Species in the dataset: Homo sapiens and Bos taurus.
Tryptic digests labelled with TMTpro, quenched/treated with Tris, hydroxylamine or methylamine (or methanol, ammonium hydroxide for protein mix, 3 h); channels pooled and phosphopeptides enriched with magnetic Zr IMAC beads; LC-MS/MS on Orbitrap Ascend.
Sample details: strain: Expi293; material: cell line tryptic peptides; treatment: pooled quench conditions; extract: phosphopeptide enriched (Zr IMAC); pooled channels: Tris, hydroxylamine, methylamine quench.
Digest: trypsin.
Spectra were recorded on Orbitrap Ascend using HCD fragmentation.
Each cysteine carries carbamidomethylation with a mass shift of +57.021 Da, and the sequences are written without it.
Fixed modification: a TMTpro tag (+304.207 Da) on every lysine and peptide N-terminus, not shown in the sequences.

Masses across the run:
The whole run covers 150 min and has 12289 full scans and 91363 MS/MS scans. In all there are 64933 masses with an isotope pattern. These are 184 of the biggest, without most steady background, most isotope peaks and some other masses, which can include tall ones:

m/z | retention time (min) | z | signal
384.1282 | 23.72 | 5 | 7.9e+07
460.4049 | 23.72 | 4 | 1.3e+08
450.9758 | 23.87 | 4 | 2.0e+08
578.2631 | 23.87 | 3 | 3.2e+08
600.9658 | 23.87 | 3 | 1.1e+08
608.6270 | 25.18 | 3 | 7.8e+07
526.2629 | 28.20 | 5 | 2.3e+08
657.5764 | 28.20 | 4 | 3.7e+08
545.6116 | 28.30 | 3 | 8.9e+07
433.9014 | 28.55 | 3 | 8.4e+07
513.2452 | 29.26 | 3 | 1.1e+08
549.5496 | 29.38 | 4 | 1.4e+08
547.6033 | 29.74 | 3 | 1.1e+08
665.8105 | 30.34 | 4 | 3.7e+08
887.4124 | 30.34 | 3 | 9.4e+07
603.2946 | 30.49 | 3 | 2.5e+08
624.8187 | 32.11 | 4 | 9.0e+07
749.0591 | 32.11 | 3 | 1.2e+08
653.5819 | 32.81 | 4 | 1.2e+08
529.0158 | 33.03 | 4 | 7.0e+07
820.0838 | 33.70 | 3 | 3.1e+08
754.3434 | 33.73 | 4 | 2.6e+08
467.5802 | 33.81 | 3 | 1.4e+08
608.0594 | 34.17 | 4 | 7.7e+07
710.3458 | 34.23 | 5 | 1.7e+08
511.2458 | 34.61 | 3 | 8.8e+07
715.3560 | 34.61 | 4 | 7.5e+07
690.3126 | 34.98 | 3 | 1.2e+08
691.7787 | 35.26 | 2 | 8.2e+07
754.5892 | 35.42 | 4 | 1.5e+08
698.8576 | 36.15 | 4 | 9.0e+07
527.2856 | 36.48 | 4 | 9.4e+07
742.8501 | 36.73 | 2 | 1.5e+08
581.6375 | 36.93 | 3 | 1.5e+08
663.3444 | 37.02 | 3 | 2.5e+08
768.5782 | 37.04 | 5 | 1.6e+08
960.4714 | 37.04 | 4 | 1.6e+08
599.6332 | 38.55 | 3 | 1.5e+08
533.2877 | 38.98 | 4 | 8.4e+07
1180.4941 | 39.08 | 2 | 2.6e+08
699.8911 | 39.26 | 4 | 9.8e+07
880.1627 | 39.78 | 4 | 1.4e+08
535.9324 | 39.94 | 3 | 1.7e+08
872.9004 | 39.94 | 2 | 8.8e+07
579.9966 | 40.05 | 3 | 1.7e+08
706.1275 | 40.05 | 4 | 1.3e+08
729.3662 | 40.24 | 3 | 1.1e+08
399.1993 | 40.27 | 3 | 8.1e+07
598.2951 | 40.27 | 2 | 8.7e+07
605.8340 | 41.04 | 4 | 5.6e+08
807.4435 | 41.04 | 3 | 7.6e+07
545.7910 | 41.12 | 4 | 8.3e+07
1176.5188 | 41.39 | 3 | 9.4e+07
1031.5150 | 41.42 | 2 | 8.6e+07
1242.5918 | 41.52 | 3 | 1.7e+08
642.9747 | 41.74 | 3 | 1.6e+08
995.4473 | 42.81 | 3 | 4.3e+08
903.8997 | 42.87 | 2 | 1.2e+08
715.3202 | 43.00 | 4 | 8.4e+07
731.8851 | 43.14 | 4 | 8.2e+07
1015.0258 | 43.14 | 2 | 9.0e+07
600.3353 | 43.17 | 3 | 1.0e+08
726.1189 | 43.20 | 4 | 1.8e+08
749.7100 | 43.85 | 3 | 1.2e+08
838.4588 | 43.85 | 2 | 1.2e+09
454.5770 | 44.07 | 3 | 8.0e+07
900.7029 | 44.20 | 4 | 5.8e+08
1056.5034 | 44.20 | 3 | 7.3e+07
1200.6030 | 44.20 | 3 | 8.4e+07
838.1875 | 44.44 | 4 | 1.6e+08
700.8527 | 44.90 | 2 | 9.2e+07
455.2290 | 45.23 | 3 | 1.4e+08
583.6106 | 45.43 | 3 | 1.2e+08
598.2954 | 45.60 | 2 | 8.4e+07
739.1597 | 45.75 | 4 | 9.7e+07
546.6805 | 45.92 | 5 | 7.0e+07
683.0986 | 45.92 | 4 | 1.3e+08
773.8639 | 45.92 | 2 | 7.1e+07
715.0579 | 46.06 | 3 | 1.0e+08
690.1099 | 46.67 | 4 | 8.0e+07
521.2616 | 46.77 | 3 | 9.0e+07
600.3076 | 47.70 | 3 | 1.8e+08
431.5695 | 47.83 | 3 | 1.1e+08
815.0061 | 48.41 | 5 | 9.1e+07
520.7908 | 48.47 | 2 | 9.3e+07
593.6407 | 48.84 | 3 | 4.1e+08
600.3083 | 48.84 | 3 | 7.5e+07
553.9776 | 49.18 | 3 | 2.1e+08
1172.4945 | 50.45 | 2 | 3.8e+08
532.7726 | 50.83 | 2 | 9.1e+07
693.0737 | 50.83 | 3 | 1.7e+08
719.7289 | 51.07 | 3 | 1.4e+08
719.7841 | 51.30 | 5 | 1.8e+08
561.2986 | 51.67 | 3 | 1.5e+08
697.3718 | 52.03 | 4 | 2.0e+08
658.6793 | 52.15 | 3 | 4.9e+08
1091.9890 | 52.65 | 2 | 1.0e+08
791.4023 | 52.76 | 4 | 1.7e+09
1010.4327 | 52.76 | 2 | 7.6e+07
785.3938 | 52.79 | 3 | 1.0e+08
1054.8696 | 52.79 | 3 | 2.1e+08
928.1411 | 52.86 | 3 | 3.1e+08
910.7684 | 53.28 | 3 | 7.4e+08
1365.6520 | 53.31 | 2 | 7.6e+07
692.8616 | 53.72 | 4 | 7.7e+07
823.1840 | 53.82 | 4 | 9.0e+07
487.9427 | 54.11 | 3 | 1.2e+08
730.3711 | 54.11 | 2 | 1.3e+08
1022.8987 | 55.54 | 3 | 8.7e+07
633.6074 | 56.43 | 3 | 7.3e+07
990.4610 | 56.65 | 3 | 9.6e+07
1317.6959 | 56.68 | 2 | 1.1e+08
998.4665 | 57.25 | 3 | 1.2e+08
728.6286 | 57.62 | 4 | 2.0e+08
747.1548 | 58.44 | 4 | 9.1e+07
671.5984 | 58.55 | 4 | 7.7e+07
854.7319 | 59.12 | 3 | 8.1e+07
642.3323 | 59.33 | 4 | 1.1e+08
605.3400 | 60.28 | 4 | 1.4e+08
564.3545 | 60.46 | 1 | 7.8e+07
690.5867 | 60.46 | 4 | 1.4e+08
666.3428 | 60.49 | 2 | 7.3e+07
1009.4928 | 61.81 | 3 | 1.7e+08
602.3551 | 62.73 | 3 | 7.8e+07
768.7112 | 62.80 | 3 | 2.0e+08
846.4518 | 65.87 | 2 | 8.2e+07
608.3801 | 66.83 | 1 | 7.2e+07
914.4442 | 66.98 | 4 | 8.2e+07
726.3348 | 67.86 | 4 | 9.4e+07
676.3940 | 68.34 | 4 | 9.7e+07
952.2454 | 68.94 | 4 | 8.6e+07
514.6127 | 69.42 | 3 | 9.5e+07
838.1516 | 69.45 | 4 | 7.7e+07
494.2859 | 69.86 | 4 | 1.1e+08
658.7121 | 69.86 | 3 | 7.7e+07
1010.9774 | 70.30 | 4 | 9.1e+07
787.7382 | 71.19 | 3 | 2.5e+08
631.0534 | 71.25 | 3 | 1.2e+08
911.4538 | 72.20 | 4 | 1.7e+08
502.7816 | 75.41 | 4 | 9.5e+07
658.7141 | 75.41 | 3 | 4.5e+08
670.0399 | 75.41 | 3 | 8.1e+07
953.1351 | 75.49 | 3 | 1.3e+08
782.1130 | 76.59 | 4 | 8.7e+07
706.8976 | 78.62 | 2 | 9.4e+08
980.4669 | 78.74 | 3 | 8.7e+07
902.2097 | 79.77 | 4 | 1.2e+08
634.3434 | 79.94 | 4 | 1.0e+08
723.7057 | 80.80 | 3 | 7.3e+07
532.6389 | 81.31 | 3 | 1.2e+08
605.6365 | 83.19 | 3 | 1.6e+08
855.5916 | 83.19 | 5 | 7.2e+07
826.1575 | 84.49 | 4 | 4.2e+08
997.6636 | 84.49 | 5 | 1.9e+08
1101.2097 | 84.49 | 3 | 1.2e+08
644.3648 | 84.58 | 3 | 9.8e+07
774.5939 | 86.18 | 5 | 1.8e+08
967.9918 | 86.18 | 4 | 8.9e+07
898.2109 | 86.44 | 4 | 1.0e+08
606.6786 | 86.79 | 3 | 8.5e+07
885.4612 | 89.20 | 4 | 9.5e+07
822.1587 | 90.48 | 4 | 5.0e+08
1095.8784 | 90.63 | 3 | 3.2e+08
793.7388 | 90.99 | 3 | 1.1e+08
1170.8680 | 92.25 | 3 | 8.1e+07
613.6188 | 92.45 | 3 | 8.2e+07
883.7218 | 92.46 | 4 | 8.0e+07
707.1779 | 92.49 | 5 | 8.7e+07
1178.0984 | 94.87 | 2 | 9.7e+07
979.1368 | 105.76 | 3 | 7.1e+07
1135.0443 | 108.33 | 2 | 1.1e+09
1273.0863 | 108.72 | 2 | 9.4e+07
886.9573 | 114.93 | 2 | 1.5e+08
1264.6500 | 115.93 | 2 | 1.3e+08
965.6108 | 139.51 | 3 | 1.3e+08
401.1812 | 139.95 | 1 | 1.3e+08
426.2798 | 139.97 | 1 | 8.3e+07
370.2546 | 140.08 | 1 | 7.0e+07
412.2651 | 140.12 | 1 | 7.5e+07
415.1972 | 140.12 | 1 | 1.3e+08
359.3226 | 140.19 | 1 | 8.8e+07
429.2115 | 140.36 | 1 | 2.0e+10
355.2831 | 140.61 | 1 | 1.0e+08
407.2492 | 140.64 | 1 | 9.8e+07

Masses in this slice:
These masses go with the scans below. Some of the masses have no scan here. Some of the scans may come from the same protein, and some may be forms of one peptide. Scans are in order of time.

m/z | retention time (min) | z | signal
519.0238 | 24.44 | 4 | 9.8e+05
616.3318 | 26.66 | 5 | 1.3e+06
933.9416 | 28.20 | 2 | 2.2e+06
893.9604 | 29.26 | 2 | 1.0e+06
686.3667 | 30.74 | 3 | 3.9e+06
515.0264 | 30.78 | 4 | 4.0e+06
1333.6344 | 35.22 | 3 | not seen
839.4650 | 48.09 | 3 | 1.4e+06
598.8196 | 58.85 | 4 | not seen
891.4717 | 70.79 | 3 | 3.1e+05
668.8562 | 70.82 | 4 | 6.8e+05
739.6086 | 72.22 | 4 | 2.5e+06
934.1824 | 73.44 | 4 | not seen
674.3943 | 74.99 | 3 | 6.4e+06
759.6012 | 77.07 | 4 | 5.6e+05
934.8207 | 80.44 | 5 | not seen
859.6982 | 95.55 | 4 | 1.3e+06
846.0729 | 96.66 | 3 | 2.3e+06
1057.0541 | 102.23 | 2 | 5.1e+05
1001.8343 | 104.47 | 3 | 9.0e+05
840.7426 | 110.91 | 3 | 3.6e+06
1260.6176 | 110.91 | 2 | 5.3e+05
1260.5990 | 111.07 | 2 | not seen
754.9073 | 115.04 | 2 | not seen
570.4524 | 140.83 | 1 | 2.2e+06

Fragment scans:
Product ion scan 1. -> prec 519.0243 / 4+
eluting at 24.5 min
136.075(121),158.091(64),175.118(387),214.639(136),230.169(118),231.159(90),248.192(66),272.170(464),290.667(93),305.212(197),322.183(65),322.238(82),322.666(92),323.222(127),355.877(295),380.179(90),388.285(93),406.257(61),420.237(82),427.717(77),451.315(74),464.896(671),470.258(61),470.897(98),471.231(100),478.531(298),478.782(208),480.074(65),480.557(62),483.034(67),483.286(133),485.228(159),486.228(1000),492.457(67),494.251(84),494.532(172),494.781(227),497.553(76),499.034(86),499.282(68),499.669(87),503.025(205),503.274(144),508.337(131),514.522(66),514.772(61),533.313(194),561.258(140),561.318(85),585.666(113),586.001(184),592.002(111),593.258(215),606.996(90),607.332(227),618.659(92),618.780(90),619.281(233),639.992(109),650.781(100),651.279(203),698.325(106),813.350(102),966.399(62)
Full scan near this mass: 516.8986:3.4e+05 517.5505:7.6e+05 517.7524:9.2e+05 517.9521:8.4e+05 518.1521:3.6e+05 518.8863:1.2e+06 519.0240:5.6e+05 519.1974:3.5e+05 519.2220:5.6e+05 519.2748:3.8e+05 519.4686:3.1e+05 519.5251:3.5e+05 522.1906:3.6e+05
Ions assigned: 451.315 y1+ +K, 508.337 y2+ +G, 231.159 b1++ +R, 533.313 b8-H3PO4++, 494.532 precursor-H3PO4++++, 503.025 precursor-CH4SO++++, 514.522 precursor-H2O++++, 514.772 precursor-NH3++++, 305.212 tag ion, 494.781 precursor-H3PO4++++ iso1, 503.274 precursor-CH4SO++++ iso1
Call: RPAGGRPS[+79.9663]PSAM[+15.9949]GK
Reliability: fairly confident, 85%
From: La-related protein 4B (LARP4B, Q92615)

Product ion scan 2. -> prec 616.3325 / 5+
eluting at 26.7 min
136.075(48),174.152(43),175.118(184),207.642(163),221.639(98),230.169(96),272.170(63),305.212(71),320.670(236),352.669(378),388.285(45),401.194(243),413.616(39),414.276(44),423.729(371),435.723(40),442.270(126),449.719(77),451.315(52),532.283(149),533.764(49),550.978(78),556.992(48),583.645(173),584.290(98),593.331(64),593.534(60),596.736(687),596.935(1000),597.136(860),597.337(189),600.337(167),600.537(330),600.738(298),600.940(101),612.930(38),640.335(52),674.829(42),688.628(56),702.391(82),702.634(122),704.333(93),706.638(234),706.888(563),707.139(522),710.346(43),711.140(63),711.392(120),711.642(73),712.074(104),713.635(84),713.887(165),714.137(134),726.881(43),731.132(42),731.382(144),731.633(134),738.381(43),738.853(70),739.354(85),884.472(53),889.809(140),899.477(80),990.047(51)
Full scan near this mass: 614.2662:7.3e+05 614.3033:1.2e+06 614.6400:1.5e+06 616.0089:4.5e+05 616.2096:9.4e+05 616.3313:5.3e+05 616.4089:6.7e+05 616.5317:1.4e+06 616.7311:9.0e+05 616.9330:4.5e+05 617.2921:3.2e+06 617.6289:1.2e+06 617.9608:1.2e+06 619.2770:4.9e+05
Ions assigned: 175.118 y1+ +R, 532.283 y4+ +PPY, 423.729 y7++ +ASR, 674.829 y13++, 710.346 y14++ +A, 738.853 y15++ +G, 596.736 precursor-H3PO4^5, 612.930 precursor-NH3^5, 136.075 Y immonium, 305.212 tag ion, 596.935 precursor-H3PO4^5 iso1, 597.136 precursor-H3PO4^5 iso2, 597.337 precursor-H3PO4^5 iso3, 739.354 y15++ iso1
Call: KKS[+79.9663]QHGAGSSVGDASRPPYR
Reliability: fairly confident, 90%
From: Breakpoint cluster region protein (BCR, P11274)

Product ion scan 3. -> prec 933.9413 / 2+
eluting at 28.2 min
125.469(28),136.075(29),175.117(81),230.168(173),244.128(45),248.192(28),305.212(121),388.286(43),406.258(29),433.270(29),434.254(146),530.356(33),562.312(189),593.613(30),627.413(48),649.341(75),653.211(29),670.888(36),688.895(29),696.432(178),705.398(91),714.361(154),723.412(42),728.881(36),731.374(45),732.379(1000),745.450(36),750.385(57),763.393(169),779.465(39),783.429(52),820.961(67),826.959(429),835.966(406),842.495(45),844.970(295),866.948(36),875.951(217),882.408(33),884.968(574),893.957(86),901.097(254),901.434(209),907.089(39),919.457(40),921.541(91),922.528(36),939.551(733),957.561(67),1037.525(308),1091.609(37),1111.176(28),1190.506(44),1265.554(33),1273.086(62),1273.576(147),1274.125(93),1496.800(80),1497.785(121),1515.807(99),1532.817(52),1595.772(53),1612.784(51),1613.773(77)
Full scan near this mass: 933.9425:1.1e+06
Ions assigned: 244.128 y2+ +PQ, 1037.525 y6+, 434.254 b1+ +E, 562.312 b2+ +Q, 649.341 b3+ +S, 728.881 b7++, 745.450 y4-H3PO4+, 842.495 y5-H3PO4+, 939.551 y6-H3PO4+, 732.379 b4-H3PO4+, 763.393 b8-H3PO4++, 406.258 a1+, 530.356 PK internal, 627.413 PPK internal, 305.212 tag ion
Call: EQST[+79.9663]PPKS[+79.9663]PQ
Reliability: confident, 99%
From: La-related protein 4B (LARP4B, Q92615)

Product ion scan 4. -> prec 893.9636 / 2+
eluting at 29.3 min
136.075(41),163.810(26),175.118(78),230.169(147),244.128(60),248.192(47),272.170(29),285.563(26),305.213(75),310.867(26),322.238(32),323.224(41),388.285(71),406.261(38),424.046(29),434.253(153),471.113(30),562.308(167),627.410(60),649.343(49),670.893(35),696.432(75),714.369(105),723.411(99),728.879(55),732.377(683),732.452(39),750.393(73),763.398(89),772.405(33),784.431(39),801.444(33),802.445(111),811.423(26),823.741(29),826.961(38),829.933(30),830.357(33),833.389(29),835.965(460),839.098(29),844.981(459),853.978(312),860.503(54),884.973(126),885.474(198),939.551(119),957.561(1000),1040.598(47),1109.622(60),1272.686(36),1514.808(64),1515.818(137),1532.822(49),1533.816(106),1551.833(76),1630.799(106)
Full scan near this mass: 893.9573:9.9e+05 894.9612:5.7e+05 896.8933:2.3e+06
Compared with scan 3, the neutral mass is about 79.96 Da lighter. Recurring here: scan 3's b1+, b2+, b3+, b7++ and y2+. Shifted by that mass: scan 3's y6+ to 957.561.
Ions assigned: 244.128 y2+ +PQ, 860.503 y5+ +PKS, 957.561 y6+ +P, 434.253 b1+ +E, 562.308 b2+ +Q, 649.343 b3+ +S, 830.357 b4+ +T[+79.9663], 728.879 b7++ +PPK, 772.405 b8++ +S, 939.551 y6-H2O+, 1040.598 y7-H3PO4+, 732.377 b4-H3PO4+, 723.411 b8-H3PO4++, 763.398 b8-H2O++, 406.261 a1+, 844.981 precursor-H3PO4++, 884.973 precursor-H2O++, 627.410 PPK internal, 305.213 tag ion, 885.474 precursor-H2O++ iso1
Call: EQST[+79.9663]PPKSPQ
Reliability: confident, 99%
From: La-related protein 4B (LARP4B, Q92615)

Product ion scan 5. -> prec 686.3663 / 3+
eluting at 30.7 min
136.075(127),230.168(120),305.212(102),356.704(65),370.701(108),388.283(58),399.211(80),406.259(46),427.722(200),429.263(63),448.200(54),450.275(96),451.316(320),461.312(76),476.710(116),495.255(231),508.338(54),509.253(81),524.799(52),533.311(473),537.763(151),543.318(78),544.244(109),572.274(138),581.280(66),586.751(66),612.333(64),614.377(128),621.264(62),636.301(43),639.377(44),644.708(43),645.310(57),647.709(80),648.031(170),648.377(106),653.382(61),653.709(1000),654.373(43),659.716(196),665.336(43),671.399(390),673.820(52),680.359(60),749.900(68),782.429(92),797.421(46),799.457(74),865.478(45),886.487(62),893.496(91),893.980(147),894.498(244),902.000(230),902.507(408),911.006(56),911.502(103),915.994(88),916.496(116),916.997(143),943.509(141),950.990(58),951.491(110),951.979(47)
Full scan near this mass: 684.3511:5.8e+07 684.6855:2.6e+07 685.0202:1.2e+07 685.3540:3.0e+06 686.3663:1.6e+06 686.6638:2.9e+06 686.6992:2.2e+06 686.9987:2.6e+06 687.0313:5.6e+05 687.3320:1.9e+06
Ions assigned: 451.316 y1+ +K, 508.338 y2+ +G, 639.377 y3+ +M, 894.498 y6+ +PSA, 461.312 b1+ +R, 450.275 b6++, 749.900 y13-H3PO4++, 533.311 b8-H3PO4++, 665.336 b10-H2O++, 653.709 precursor-H3PO4+++, 680.359 precursor-H2O+++, 305.212 tag ion
Call: RPAGGRPS[+79.9663]PSAMGK
Reliability: fairly confident, 90%
From: La-related protein 4B (LARP4B, Q92615)

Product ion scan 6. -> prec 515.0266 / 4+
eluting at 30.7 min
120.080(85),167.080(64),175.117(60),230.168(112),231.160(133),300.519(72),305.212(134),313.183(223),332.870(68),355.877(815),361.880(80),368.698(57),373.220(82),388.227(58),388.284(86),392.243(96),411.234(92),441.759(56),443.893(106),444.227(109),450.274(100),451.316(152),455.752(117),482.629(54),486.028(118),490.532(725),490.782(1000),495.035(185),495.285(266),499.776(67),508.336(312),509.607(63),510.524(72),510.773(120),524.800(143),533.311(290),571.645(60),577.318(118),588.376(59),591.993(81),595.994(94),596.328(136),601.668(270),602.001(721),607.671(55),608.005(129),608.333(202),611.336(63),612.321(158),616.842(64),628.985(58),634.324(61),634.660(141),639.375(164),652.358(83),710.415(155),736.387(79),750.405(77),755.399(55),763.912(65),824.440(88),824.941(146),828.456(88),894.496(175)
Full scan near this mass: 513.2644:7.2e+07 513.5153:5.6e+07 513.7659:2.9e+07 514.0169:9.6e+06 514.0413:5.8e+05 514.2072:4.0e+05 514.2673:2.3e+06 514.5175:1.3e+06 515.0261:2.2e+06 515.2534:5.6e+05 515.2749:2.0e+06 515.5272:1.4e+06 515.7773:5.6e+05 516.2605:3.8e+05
Same neutral mass as scan 5, at another charge and at about the same time. Shared peaks include scan 5's b6++, y1+, y2+, y3+ and y6+.
Ions assigned: 451.316 y1+ +K, 508.336 y2+ +G, 639.375 y3+ +M, 710.415 y4+ +A, 894.496 y6+ +PS, 231.160 b1++ +R, 450.274 b6++, 300.519 b6+++, 332.870 b7+++ +P, 441.759 b6-NH3++, 533.311 b8-H3PO4++, 490.532 precursor-H3PO4++++, 510.524 precursor-H2O++++, 510.773 precursor-NH3++++, 305.212 tag ion, 490.782 precursor-H3PO4++++ iso1
Call: RPAGGRPS[+79.9663]PSAMGK
Reliability: confident, 99%
From: La-related protein 4B (LARP4B, Q92615)

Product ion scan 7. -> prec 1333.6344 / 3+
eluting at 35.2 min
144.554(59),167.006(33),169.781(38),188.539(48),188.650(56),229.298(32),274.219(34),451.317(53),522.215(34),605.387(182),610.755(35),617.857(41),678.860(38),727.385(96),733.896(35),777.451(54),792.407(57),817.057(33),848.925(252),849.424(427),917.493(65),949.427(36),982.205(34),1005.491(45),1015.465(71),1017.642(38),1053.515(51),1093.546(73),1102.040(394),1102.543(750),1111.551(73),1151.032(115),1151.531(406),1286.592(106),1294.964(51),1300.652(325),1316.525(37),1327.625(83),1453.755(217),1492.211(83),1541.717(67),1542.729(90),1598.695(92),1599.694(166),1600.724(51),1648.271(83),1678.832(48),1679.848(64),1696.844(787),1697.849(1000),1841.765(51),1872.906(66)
Ions assigned: 451.317 y1+ +K, 605.387 y3+ +PG, 1015.465 y7+, 1151.032 y19++, 777.451 b5+, 1453.755 b12+, 727.385 b12++, 1696.844 b15+ +GAD, 848.925 b15++, 917.493 y7-H3PO4+, 678.860 y11-H3PO4++, 1053.515 y18-H3PO4++, 1102.040 y19-H3PO4++, 1678.832 b15-H2O+, 849.424 b15++ iso1, 1102.543 y19-H3PO4++ iso1, 1151.531 y19++ iso1, 1679.848 b15-H2O+ iso1, 1697.849 b15+ iso1
Call: ASASRPQPAPADGADPPPAEEPEARPDGEGS[+79.9663]PGK picked at isotope +2
Reliability: tentative, 60%
From: Breakpoint cluster region protein (BCR, P11274), if the peptide is right

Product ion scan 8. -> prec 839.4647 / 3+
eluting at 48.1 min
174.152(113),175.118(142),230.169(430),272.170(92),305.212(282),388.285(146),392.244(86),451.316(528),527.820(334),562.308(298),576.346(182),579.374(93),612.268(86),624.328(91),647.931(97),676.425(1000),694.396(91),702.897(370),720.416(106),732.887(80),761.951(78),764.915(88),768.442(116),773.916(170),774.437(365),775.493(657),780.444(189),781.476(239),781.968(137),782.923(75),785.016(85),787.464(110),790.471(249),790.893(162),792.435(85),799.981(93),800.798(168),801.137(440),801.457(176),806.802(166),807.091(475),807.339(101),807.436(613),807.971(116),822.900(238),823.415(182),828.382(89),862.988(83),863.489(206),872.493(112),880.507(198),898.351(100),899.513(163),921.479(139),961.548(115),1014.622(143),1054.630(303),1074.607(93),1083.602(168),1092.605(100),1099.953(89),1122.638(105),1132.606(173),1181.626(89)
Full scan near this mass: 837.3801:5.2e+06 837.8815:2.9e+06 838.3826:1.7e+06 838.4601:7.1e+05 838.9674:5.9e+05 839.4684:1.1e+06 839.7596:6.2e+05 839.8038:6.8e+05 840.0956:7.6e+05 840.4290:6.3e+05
Ions assigned: 451.316 y1+ +K, 579.374 y2+ +Q, 676.425 y3+ +P, 1014.622 y6+ +PLQ, 1181.626 y7+ +S[+79.9663], 1054.630 b4+, 527.820 b4++, 576.346 b5++ +P, 787.464 y4-NH3+, 702.897 b8-H3PO4++, 807.971 b10-H3PO4++, 806.802 precursor-H3PO4+++, 305.212 tag ion
Call: TSKEPPSS[+79.9663]PLQPQK
Reliability: fairly confident, 85%
Also possible: TSKEPPS[+79.9663]SPLQPQK, doubtful, 15%
From: La-related protein 4B (LARP4B, Q92615)

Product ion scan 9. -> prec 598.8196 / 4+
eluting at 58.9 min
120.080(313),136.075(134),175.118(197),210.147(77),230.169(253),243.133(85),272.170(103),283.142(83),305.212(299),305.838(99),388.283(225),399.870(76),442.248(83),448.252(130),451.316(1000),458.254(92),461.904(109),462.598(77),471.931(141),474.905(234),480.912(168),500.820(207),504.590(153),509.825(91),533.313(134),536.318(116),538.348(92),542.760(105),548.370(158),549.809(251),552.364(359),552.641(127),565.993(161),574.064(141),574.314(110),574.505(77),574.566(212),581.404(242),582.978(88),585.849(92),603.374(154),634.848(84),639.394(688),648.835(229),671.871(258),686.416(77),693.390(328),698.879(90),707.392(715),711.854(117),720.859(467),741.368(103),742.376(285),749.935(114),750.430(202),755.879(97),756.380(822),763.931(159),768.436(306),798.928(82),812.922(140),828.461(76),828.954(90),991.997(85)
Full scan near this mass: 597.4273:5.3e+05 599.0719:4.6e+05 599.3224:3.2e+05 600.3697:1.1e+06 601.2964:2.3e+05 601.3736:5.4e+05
Ions assigned: 451.316 y1+ +K, 552.364 y2+ +T, 639.394 y3+ +S, 768.436 y4+ +E, 542.760 b7++, 399.870 b8+++ +L, 648.835 b9++ +V, 461.904 b10+++ +S, 720.859 b11++ +G, 480.912 b11+++, 756.380 b12++ +A, 504.590 b12+++, 812.922 b13++ +L, 750.430 y4-H2O+, 458.254 b6-H3PO4++, 671.871 b11-H3PO4++, 711.854 b11-H2O++, 707.392 b12-H3PO4++, 763.931 b13-H3PO4++, 828.461 b14-H3PO4++, 243.133 LE internal, 305.212 tag ion
Call: GRGS[+79.9663]RDALVSGALESTK
Reliability: confident, 99%
From: Breakpoint cluster region protein (BCR, P11274)

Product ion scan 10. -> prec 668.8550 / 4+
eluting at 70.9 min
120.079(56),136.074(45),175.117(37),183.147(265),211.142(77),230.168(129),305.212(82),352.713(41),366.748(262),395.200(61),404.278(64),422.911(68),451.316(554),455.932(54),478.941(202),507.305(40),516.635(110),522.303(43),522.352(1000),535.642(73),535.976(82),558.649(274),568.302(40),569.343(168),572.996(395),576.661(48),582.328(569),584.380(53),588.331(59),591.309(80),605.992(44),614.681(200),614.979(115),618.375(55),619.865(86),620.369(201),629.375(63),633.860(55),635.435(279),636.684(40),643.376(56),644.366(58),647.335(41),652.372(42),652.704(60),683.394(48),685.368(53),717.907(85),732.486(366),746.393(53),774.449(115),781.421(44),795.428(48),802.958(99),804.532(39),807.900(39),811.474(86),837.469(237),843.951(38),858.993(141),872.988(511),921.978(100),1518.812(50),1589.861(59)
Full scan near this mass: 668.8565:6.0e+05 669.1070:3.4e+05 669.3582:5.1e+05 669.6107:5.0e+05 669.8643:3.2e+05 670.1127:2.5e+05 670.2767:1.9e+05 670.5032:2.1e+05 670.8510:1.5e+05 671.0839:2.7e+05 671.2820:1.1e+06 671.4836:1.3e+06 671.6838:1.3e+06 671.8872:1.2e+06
Ions assigned: 451.316 y1+ +K, 522.352 y2+ +A, 635.435 y3+ +L, 732.486 y4+ +P, 366.748 y4++, 569.343 b4++, 633.860 b5++ +E, 422.911 b5+++, 683.394 b6++ +V, 455.932 b6+++, 568.302 b9+++ +S[+79.9663]IG, 717.907 b7-H3PO4++, 774.449 b8-H3PO4++, 802.958 b9-H3PO4++, 921.978 b11-H3PO4++, 644.366 precursor-H3PO4++++, 305.212 tag ion
Call: RKEDEVS[+79.9663]IGS[+79.9663]APLAK
Reliability: confident, 99%
From: Intermembrane lipid transfer protein VPS13B (VPS13B, Q7Z7G8)

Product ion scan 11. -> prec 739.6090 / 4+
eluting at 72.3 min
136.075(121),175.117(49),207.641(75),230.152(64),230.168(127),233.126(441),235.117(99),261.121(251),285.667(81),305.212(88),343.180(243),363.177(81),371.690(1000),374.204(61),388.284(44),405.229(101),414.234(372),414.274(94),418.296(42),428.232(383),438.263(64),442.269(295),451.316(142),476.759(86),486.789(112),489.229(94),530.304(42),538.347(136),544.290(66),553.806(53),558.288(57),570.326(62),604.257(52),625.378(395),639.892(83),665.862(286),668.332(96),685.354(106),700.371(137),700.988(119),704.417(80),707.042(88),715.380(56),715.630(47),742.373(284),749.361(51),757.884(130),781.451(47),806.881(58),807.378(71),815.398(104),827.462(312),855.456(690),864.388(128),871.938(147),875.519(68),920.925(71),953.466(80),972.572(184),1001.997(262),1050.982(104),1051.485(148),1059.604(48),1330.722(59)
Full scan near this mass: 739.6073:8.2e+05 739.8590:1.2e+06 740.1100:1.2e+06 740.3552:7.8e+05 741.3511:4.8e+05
Ions assigned: 451.316 y1+ +K, 538.347 y2+ +S, 625.378 y3+ +S, 875.519 y5+ +HL, 438.263 y5++, 972.572 y6+ +P, 486.789 y6++, 1059.604 y7+ +S, 530.304 y7++, 1330.722 y10+ +PSS, 665.862 y10++, 749.361 y11++ +S[+79.9663], 806.881 y12++ +D, 864.388 y13++ +D, 920.925 y14++ +I, 1050.982 y16++ +PY, 700.988 y16+++, 442.269 b1+ +H, 570.326 b2+ +Q, 285.667 b2++, 685.354 b3+ +D, 343.180 b3++, 742.373 b4+ +G, 371.690 b4++, 855.456 b5+ +L, 428.232 b5++, 476.759 b6++ +P, 558.288 b7++ +Y, 700.371 y11-H3PO4++, 757.884 y12-H3PO4++, 815.398 y13-H3PO4++, 871.938 y14-H3PO4++, 953.466 y15-H3PO4++, 1001.997 y16-H3PO4++, 668.332 b3-NH3+, 363.177 b4-NH3++, 414.274 a1+, 827.462 a5+, 233.126 PY-CO internal, 235.117 PH internal, 261.121 PY internal, 374.204 LPY internal, 489.229 PYID internal, 604.257 PYIDD internal, 136.075 Y immonium, 305.212 tag ion, 807.378 y12++ iso1, 1051.485 y16++ iso1
Call: HQDGLPYIDDS[+79.9663]PSSSPHLSSK
Reliability: confident, 99%
From: Breakpoint cluster region protein (BCR, P11274)

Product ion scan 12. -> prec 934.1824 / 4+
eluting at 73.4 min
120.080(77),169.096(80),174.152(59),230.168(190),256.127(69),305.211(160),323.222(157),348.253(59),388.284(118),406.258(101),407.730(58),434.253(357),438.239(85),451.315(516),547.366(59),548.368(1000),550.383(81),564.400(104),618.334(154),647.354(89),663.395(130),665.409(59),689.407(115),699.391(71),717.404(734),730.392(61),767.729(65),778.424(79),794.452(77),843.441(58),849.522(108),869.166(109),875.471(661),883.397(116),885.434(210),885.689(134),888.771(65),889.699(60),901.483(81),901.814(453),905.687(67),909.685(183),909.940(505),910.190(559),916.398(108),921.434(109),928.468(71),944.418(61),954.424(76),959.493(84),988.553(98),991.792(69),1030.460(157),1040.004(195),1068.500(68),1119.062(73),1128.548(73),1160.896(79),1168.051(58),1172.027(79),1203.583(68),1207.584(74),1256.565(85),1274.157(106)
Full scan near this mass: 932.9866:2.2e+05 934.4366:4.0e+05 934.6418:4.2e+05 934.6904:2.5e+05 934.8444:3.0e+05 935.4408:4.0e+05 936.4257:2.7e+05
Ions assigned: 451.315 y1+ +K, 548.368 y2+ +P, 663.395 y3+ +D, 778.424 y4+ +D, 875.471 y5+ +P, 438.239 y5++, 988.553 y6+ +L, 647.354 y9++ +PAH, 434.253 b1+ +E, 618.334 b3+ +PS, 717.404 b4+ +V, 1203.583 b9+, 730.392 y11-H3PO4++, 699.391 b4-H2O+, 1040.004 b17-H3PO4++, 1172.027 b19-H3PO4++, 406.258 a1+, 689.407 a4+, 909.685 precursor-H3PO4++++, 169.096 PA internal, 256.127 PAS internal, 305.211 tag ion, 909.940 precursor-H3PO4++++ iso1, 910.190 precursor-H3PO4++++ iso2
Call: EPSVPASCAVSATYERS[+79.9663]PS[+79.9663]PAHLPDDPK
Reliability: leaning, 70%
Also possible: EPSVPASCAVS[+79.9663]ATYERSPS[+79.9663]PAHLPDDPK, doubtful, 5%
From: La-related protein 4B (LARP4B, Q92615), if the peptide is right

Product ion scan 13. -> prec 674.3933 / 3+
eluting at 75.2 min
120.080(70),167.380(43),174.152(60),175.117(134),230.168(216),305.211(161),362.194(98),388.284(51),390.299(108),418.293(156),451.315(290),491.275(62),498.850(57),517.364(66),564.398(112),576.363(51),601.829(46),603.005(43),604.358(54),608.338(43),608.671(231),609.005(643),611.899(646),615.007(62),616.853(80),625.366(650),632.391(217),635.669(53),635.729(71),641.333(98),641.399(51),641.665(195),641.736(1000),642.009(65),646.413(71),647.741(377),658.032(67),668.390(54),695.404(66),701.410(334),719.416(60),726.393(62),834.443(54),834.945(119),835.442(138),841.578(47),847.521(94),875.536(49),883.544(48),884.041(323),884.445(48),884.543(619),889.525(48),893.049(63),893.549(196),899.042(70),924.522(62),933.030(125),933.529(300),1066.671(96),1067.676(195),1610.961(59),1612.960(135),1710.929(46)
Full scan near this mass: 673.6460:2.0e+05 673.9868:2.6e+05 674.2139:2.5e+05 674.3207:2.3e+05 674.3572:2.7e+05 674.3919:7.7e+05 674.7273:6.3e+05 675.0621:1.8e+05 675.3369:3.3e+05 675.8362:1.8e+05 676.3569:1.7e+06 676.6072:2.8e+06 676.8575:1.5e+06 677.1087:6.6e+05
Ions assigned: 451.315 y1+ +K, 564.398 y2+ +L, 498.850 y3++ +K, 611.899 y5++ +PE, 695.404 y6++ +S[+79.9663], 418.293 b1+ +I, 517.364 b2+ +V, 632.391 b3+ +D, 646.413 y6-H3PO4++, 701.410 b4-H3PO4+, 390.299 a1+, 641.736 precursor-H3PO4+++, 668.390 precursor-H2O+++, 305.211 tag ion
Call: IVDS[+79.9663]PEKLK
Reliability: confident, 99%
From: Kinetochore protein Nuf2 (NUF2, Q9BZD4)

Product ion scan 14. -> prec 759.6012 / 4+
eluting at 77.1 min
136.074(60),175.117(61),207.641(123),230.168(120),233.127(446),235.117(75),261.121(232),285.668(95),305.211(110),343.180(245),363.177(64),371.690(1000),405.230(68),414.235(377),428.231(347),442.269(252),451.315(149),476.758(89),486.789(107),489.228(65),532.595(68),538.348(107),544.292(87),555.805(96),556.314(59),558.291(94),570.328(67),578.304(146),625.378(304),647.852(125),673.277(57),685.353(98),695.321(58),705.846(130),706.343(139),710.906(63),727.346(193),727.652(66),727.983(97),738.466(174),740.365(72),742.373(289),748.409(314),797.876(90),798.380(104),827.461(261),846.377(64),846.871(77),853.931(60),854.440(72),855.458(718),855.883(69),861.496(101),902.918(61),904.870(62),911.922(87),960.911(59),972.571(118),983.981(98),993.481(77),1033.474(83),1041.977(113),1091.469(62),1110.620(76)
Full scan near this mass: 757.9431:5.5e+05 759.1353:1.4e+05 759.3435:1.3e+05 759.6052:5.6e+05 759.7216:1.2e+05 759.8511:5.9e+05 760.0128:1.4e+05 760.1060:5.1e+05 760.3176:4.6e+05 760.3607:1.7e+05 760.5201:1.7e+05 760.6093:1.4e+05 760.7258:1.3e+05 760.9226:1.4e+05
Relative to scan 11, the neutral mass is about 79.97 Da heavier. Shared peaks include scan 11's b5++, b6++, b7++, y1+, y2+, y3+, y6+ and y6++. Moved by the same mass, divided by the ion's charge: that scan's y10++ to 705.846, y14++ to 960.911, y16+++ to 727.652.
Ions assigned: 451.315 y1+ +K, 538.348 y2+ +S, 625.378 y3+ +S, 738.466 y4+ +L, 972.571 y6+ +PH, 486.789 y6++, 705.846 y10++, 960.911 y14++, 727.652 y16+++ +PY, 442.269 b1+ +H, 570.328 b2+ +Q, 285.668 b2++, 685.353 b3+ +D, 343.180 b3++, 742.373 b4+ +G, 371.690 b4++, 855.458 b5+ +L, 428.231 b5++, 476.758 b6++ +P, 558.291 b7++ +Y, 911.922 y14-H3PO4++, 1041.977 y16-H3PO4++, 363.177 b4-NH3++, 827.461 a5+, 233.127 PY-CO internal, 235.117 PH internal, 261.121 PY internal, 489.228 PYID internal, 136.074 Y immonium, 305.211 tag ion, 706.343 y10++ iso1, 727.983 y16+++ iso1
Call: HQDGLPYIDDS[+79.9663]PSSS[+79.9663]PHLSSK
Reliability: tentative, 60%
Also possible: HQDGLPYIDDS[+79.9663]PSS[+79.9663]SPHLSSK, doubtful, 15%; HQDGLPYIDDS[+79.9663]PS[+79.9663]SSPHLSSK, doubtful, 15%
From: Breakpoint cluster region protein (BCR, P11274)

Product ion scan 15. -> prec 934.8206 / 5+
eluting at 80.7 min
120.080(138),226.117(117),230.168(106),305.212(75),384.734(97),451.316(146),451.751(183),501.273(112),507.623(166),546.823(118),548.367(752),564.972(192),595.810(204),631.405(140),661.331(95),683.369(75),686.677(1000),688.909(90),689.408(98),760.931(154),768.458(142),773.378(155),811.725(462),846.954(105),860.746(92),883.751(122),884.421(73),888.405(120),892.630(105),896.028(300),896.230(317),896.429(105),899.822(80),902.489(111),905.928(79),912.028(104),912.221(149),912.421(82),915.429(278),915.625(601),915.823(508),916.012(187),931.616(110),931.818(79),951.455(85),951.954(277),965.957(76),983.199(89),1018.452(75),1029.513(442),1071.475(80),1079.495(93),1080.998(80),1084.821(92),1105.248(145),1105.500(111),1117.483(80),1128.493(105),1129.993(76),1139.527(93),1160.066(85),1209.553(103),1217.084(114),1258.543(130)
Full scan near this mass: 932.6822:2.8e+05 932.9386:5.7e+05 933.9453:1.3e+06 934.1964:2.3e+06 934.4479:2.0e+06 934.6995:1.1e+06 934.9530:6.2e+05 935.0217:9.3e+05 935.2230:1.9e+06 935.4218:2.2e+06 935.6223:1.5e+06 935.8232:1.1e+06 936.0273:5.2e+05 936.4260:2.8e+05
Ions assigned: -
Call: not identified

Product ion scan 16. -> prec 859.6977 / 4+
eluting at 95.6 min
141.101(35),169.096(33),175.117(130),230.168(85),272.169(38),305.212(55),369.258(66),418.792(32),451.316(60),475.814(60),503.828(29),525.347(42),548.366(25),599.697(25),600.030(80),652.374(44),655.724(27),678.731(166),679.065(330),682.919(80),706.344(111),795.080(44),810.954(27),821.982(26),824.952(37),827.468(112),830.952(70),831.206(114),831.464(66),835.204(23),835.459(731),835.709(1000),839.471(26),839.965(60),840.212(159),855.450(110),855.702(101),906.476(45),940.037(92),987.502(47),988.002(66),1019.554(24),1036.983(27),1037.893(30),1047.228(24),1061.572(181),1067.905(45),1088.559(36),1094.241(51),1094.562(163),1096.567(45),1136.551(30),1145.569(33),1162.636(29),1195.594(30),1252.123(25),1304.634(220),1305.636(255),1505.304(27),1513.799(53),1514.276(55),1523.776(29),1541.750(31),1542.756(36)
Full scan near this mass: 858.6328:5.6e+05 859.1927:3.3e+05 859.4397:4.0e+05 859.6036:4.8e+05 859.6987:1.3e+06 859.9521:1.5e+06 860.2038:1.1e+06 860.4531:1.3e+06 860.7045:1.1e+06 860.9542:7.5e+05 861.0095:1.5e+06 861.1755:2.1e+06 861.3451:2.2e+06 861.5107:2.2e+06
Ions assigned: 175.117 y1+ +R, 706.344 y6+, 1136.551 y10+, 1304.634 y12+ +PA, 369.258 b1++ +K, 418.792 b2++ +V, 475.814 b3++ +N, 525.347 b4++ +V, 682.919 b7++ +TVD, 599.697 b10+++ +YIR, 655.724 b12+++ +PA, 1541.750 y15-H3PO4+, 987.502 y18-H3PO4++, 835.204 precursor-H3PO4++++, 855.450 precursor-NH3++++, 305.212 tag ion, 855.702 precursor-NH3++++ iso1, 988.002 y18-H3PO4++ iso1, 1305.636 y12+ iso1, 1542.756 y15-H3PO4+ iso1
Call: KVNVTVDYIRPAS[+79.9663]PATETVPAFSER
Reliability: fairly confident, 95%
From: Staphylococcal nuclease domain-containing protein 1 (SND1, Q7KZF4)

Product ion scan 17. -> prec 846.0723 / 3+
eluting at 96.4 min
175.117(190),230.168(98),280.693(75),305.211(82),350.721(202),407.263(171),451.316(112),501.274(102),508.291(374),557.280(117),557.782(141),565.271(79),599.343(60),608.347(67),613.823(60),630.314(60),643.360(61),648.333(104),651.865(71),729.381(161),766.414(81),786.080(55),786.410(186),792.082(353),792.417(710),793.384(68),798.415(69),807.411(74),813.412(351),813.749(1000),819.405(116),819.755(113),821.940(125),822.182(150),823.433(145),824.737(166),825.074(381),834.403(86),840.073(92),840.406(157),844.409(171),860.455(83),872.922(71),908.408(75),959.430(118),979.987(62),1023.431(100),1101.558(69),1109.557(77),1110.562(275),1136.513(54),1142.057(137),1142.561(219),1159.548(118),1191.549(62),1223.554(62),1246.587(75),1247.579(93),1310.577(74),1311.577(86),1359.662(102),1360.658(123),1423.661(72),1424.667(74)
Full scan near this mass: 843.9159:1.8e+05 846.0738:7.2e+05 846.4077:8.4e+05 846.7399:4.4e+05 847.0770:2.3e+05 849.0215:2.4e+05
Ions assigned: 175.117 y1+ +R, 565.271 y5+, 793.384 y7+ +VE, 908.408 y8+ +D, 1023.431 y9+ +D, 1136.513 y10+ +L, 1223.554 y11+ +S, 1310.577 y12+ +S, 1423.661 y13+ +L, 280.693 b2++ +VR, 798.415 b4+ +AS[+79.9663], 557.280 b7++ +LSD, 613.823 b8++ +L, 501.274 y5-CH4SO+, 630.314 y6-CH4SO+, 729.381 y7-CH4SO+, 844.409 y8-CH4SO+, 959.430 y9-CH4SO+, 1159.548 y11-CH4SO+, 1246.587 y12-CH4SO+, 1359.662 y13-CH4SO+, 350.721 b4-H3PO4++, 407.263 b5-H3PO4++, 508.291 b7-H3PO4++, 608.347 b9-H3PO4++, 648.333 b9-H2O++, 651.865 b10-H3PO4++, 823.433 b13-H3PO4++, 813.412 precursor-H3PO4+++, 824.737 precursor-CH4SO+++, 840.073 precursor-H2O+++, 840.406 precursor-NH3+++, 305.211 tag ion, 557.782 b7++ iso1, 813.749 precursor-H3PO4+++ iso1, 825.074 precursor-CH4SO+++ iso1, 1311.577 y12+ iso1, 1360.658 y13-CH4SO+ iso1, 1424.667 y13+ iso1
Call: VRAS[+79.9663]LSDLSSLDDVEGM[+15.9949]SVR
Reliability: confident, 99%
From: E3 ubiquitin-protein ligase RNF34 (RNF34, Q969K3)

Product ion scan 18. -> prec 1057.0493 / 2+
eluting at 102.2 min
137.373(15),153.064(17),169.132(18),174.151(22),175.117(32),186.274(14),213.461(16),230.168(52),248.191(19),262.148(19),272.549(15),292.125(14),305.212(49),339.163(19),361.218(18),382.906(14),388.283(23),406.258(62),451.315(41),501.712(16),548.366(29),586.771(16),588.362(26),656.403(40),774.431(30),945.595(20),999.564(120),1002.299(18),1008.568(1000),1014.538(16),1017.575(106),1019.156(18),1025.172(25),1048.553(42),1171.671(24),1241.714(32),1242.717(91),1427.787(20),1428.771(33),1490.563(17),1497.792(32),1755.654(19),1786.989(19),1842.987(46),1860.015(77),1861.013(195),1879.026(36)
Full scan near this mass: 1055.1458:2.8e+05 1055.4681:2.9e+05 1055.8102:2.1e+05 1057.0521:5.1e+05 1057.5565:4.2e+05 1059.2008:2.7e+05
Ions assigned: 175.117 y1+ +R, 262.148 y2+ +S, 361.218 y3+ +V, 656.403 y6+ +PVV, 1241.714 y12+, 406.258 b1+ +T, 588.362 b3-H3PO4+, 774.431 b5-H3PO4+, 305.212 tag ion
Call: TLS[+79.9663]ADASVNTLPVVVSR
Reliability: fairly confident, 90%
From: La-related protein 4B (LARP4B, Q92615)

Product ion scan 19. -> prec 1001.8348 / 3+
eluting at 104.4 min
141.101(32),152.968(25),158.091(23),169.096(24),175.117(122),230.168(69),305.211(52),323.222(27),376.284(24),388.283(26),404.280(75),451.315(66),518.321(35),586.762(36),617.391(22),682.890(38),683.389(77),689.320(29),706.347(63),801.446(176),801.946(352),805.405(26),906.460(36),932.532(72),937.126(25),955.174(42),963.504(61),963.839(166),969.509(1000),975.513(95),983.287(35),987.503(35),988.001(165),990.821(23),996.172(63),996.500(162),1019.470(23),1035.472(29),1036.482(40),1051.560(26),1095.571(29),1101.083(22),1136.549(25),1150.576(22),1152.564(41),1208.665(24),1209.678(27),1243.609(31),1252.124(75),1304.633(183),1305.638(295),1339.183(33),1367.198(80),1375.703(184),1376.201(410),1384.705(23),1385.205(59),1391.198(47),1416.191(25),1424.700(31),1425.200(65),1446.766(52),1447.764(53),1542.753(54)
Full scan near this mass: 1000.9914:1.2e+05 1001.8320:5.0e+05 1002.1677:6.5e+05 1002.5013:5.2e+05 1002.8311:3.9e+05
Relative to scan 16, the neutral mass is about 432.28 Da lighter. The peaks in common include that scan's y1+, y6+, y10+ and y12+.
Ions assigned: 175.117 y1+ +R, 706.347 y6+, 805.405 y7+ +V, 906.460 y8+ +T, 1136.549 y10+ +TE, 1304.633 y12+ +PA, 1036.482 y18++, 404.280 b1+ +V, 518.321 b2+ +N, 617.391 b3+ +V, 932.532 b6+ +TVD, 1208.665 b8+ +YI, 682.890 b9++ +R, 158.091 y1-NH3+, 689.320 y6-NH3+, 987.503 y18-H3PO4++, 801.446 b12-H3PO4++, 376.284 a1+, 996.172 precursor-NH3+++, 305.211 tag ion, 996.500 precursor-NH3+++ iso1, 1209.678 b8+ iso1
Call: VNVTVDYIRPAS[+79.9663]PATETVPAFSER
Reliability: confident, 99%
From: Staphylococcal nuclease domain-containing protein 1 (SND1, Q7KZF4)

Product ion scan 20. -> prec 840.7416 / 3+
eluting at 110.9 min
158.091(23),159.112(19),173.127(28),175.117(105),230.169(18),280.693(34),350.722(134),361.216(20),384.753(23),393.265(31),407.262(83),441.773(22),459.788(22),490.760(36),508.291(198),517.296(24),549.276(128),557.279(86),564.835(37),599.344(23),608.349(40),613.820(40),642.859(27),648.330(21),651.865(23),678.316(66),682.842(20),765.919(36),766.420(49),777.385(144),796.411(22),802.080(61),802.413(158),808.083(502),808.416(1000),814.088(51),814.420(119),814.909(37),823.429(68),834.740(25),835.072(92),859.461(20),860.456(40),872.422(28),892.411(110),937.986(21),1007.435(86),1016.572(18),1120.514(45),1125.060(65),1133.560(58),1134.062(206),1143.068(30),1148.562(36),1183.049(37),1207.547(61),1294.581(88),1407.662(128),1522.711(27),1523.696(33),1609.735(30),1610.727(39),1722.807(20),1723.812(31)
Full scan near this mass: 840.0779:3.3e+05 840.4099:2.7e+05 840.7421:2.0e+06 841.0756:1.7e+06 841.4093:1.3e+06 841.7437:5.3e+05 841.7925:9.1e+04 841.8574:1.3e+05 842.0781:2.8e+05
Against scan 17, the neutral mass is about 15.99 Da lighter. Shared peaks include scan 17's b2++, b7++, b8++ and y1+. Shifted by that mass: scan 17's y5+ to 549.276, y7+ to 777.385, y8+ to 892.411, y9+ to 1007.435, y10+ to 1120.514.
Ions assigned: 175.117 y1+ +R, 361.216 y3+ +SV, 549.276 y5+ +GM, 678.316 y6+ +E, 777.385 y7+ +V, 892.411 y8+ +D, 1007.435 y9+ +D, 1120.514 y10+ +L, 1207.547 y11+ +S, 1294.581 y12+ +S, 1407.662 y13+ +L, 1609.735 y15+ +SD, 1722.807 y16+ +L, 280.693 b2++ +VR, 557.279 b7++, 613.820 b8++ +L, 814.909 b12++, 872.422 b13++ +D, 158.091 y1-NH3+, 350.722 b4-H3PO4++, 407.262 b5-H3PO4++, 490.760 b6-H2O++, 508.291 b7-H3PO4++, 564.835 b8-H3PO4++, 608.349 b9-H3PO4++, 648.330 b9-H2O++, 651.865 b10-H3PO4++, 765.919 b12-H3PO4++, 823.429 b13-H3PO4++, 808.083 precursor-H3PO4+++, 834.740 precursor-H2O+++, 835.072 precursor-NH3+++, 766.420 b12-H3PO4++ iso1, 808.416 precursor-H3PO4+++ iso1, 1610.727 y15+ iso1, 1723.812 y16+ iso1
Call: VRAS[+79.9663]LSDLSSLDDVEGMSVR
Reliability: confident, 99%
From: E3 ubiquitin-protein ligase RNF34 (RNF34, Q969K3)

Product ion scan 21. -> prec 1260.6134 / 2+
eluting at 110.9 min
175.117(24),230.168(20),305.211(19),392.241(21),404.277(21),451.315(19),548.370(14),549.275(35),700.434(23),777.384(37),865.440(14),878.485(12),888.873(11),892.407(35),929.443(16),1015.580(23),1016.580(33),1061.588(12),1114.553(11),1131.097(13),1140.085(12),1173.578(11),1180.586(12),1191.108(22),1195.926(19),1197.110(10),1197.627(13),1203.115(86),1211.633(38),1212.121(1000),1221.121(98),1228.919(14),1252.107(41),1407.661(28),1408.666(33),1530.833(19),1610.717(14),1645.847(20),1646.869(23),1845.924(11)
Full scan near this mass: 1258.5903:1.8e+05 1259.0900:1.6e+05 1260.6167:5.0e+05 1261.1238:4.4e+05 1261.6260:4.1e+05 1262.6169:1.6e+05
The same neutral mass as scan 20, at another charge and at about the same time. The peaks in common include scan 20's y1+, y5+, y7+, y8+ and y13+.
Ions assigned: 175.117 y1+ +R, 549.275 y5+, 777.384 y7+ +VE, 892.407 y8+ +D, 1407.661 y13+, 404.277 b1+ +V, 700.434 b4-H3PO4+, 1015.580 b7-H3PO4+, 1530.833 b12-H3PO4+, 1645.847 b13-H3PO4+, 305.211 tag ion, 1408.666 y13+ iso1
Call: VRAS[+79.9663]LSDLSSLDDVEGMSVR
Reliability: tentative, 60%
Also possible: VRASLS[+79.9663]DLSSLDDVEGMSVR, doubtful, 30%
From: E3 ubiquitin-protein ligase RNF34 (RNF34, Q969K3)

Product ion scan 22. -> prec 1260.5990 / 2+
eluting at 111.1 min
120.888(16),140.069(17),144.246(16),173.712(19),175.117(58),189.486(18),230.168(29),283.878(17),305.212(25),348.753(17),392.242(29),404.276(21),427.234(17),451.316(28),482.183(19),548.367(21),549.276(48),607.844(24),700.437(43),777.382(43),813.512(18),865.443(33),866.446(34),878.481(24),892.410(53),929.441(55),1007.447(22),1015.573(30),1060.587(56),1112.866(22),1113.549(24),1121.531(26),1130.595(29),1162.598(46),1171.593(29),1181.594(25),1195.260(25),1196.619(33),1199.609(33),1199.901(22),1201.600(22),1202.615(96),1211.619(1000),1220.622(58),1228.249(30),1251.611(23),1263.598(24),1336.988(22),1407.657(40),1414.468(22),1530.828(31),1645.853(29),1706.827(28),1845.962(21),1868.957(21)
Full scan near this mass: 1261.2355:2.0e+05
The same neutral mass as scan 20, at another charge and at about the same time. The peaks in common include that scan's y1+, y5+, y7+, y8+, y9+ and y13+.
Ions assigned: 175.117 y1+ +R, 549.276 y5+, 777.382 y7+ +VE, 892.410 y8+ +D, 1007.447 y9+ +D, 1407.657 y13+, 404.276 b1+ +V, 1113.549 b7+, 700.437 b4-H3PO4+, 813.512 b5-H3PO4+, 1015.573 b7-H3PO4+, 1530.828 b12-H3PO4+, 1645.853 b13-H3PO4+, 1211.619 precursor-H3PO4++, 1251.611 precursor-H2O++, 305.212 tag ion
Call: VRAS[+79.9663]LSDLSSLDDVEGMSVR
Reliability: fairly confident, 85%
From: E3 ubiquitin-protein ligase RNF34 (RNF34, Q969K3)

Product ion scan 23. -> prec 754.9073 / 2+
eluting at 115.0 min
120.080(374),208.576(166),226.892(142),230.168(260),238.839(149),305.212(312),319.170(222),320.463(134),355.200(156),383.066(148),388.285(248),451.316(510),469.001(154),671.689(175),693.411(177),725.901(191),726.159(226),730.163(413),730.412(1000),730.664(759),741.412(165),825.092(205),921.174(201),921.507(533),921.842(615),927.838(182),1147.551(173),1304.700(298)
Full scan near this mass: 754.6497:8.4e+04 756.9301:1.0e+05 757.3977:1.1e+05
Ions assigned: -
Call: no peptide assigned

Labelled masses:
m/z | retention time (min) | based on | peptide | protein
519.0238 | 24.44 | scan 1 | RPAGGRPS[+79.9663]PSAM[+15.9949]GK | LARP4B
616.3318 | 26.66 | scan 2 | KKS[+79.9663]QHGAGSSVGDASRPPYR | BCR
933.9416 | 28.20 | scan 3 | EQST[+79.9663]PPKS[+79.9663]PQ | LARP4B
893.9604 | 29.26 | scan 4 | EQST[+79.9663]PPKSPQ | LARP4B
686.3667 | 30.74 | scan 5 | RPAGGRPS[+79.9663]PSAMGK | LARP4B
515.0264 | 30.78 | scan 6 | RPAGGRPS[+79.9663]PSAMGK | LARP4B
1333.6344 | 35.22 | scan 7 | ASASRPQPAPADGADPPPAEEPEARPDGEGS[+79.9663]PGK picked at isotope +2 (uncertain) | BCR, if the peptide is right
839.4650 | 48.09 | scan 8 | TSKEPPSS[+79.9663]PLQPQK (site uncertain) | LARP4B
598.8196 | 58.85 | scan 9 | GRGS[+79.9663]RDALVSGALESTK | BCR
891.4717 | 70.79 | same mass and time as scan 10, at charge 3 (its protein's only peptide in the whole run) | RKEDEVS[+79.9663]IGS[+79.9663]APLAK | VPS13B (rests on one peptide)
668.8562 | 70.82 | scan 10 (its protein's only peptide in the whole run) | RKEDEVS[+79.9663]IGS[+79.9663]APLAK | VPS13B (rests on one peptide)
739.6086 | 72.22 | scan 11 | HQDGLPYIDDS[+79.9663]PSSSPHLSSK | BCR
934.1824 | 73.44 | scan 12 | EPSVPASCAVSATYERS[+79.9663]PS[+79.9663]PAHLPDDPK (uncertain) | LARP4B, if the peptide is right
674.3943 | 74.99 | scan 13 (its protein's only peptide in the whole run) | IVDS[+79.9663]PEKLK | NUF2 (rests on one peptide)
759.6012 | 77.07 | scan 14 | HQDGLPYIDDS[+79.9663]PSSS[+79.9663]PHLSSK (site uncertain) | BCR
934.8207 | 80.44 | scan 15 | unknown | -
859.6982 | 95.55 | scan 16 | KVNVTVDYIRPAS[+79.9663]PATETVPAFSER | SND1
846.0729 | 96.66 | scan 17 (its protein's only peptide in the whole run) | VRAS[+79.9663]LSDLSSLDDVEGM[+15.9949]SVR | RNF34 (rests on one peptide)
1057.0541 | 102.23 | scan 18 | TLS[+79.9663]ADASVNTLPVVVSR | LARP4B
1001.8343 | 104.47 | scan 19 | VNVTVDYIRPAS[+79.9663]PATETVPAFSER | SND1
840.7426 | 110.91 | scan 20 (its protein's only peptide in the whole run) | VRAS[+79.9663]LSDLSSLDDVEGMSVR | RNF34 (rests on one peptide)
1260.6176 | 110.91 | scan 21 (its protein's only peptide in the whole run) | VRAS[+79.9663]LSDLSSLDDVEGMSVR (site uncertain) | RNF34 (rests on one peptide)
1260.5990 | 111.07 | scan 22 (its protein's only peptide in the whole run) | VRAS[+79.9663]LSDLSSLDDVEGMSVR | RNF34 (rests on one peptide)
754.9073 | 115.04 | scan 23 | unknown | -
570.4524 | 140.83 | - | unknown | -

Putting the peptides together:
- Scans 1, 3, 4, 5, 6, 8 and 18: 4 peptides of La-related protein 4B (LARP4B, Q92615). These scans cover residues 566-582, 657-670, 711-724 and 729-738 of its 738 residues. Scan 12 may belong here too.
- Scans 2, 9, 11 and 14: 3 peptides of Breakpoint cluster region protein (BCR, P11274). These scans cover residues 213-232 and 449-486 of its 1271 residues. Scan 7 may belong here too.
- Scans 16 and 19: 2 peptides of Staphylococcal nuclease domain-containing protein 1 (SND1, Q7KZF4). These scans cover residues 414-438 of its 910 residues.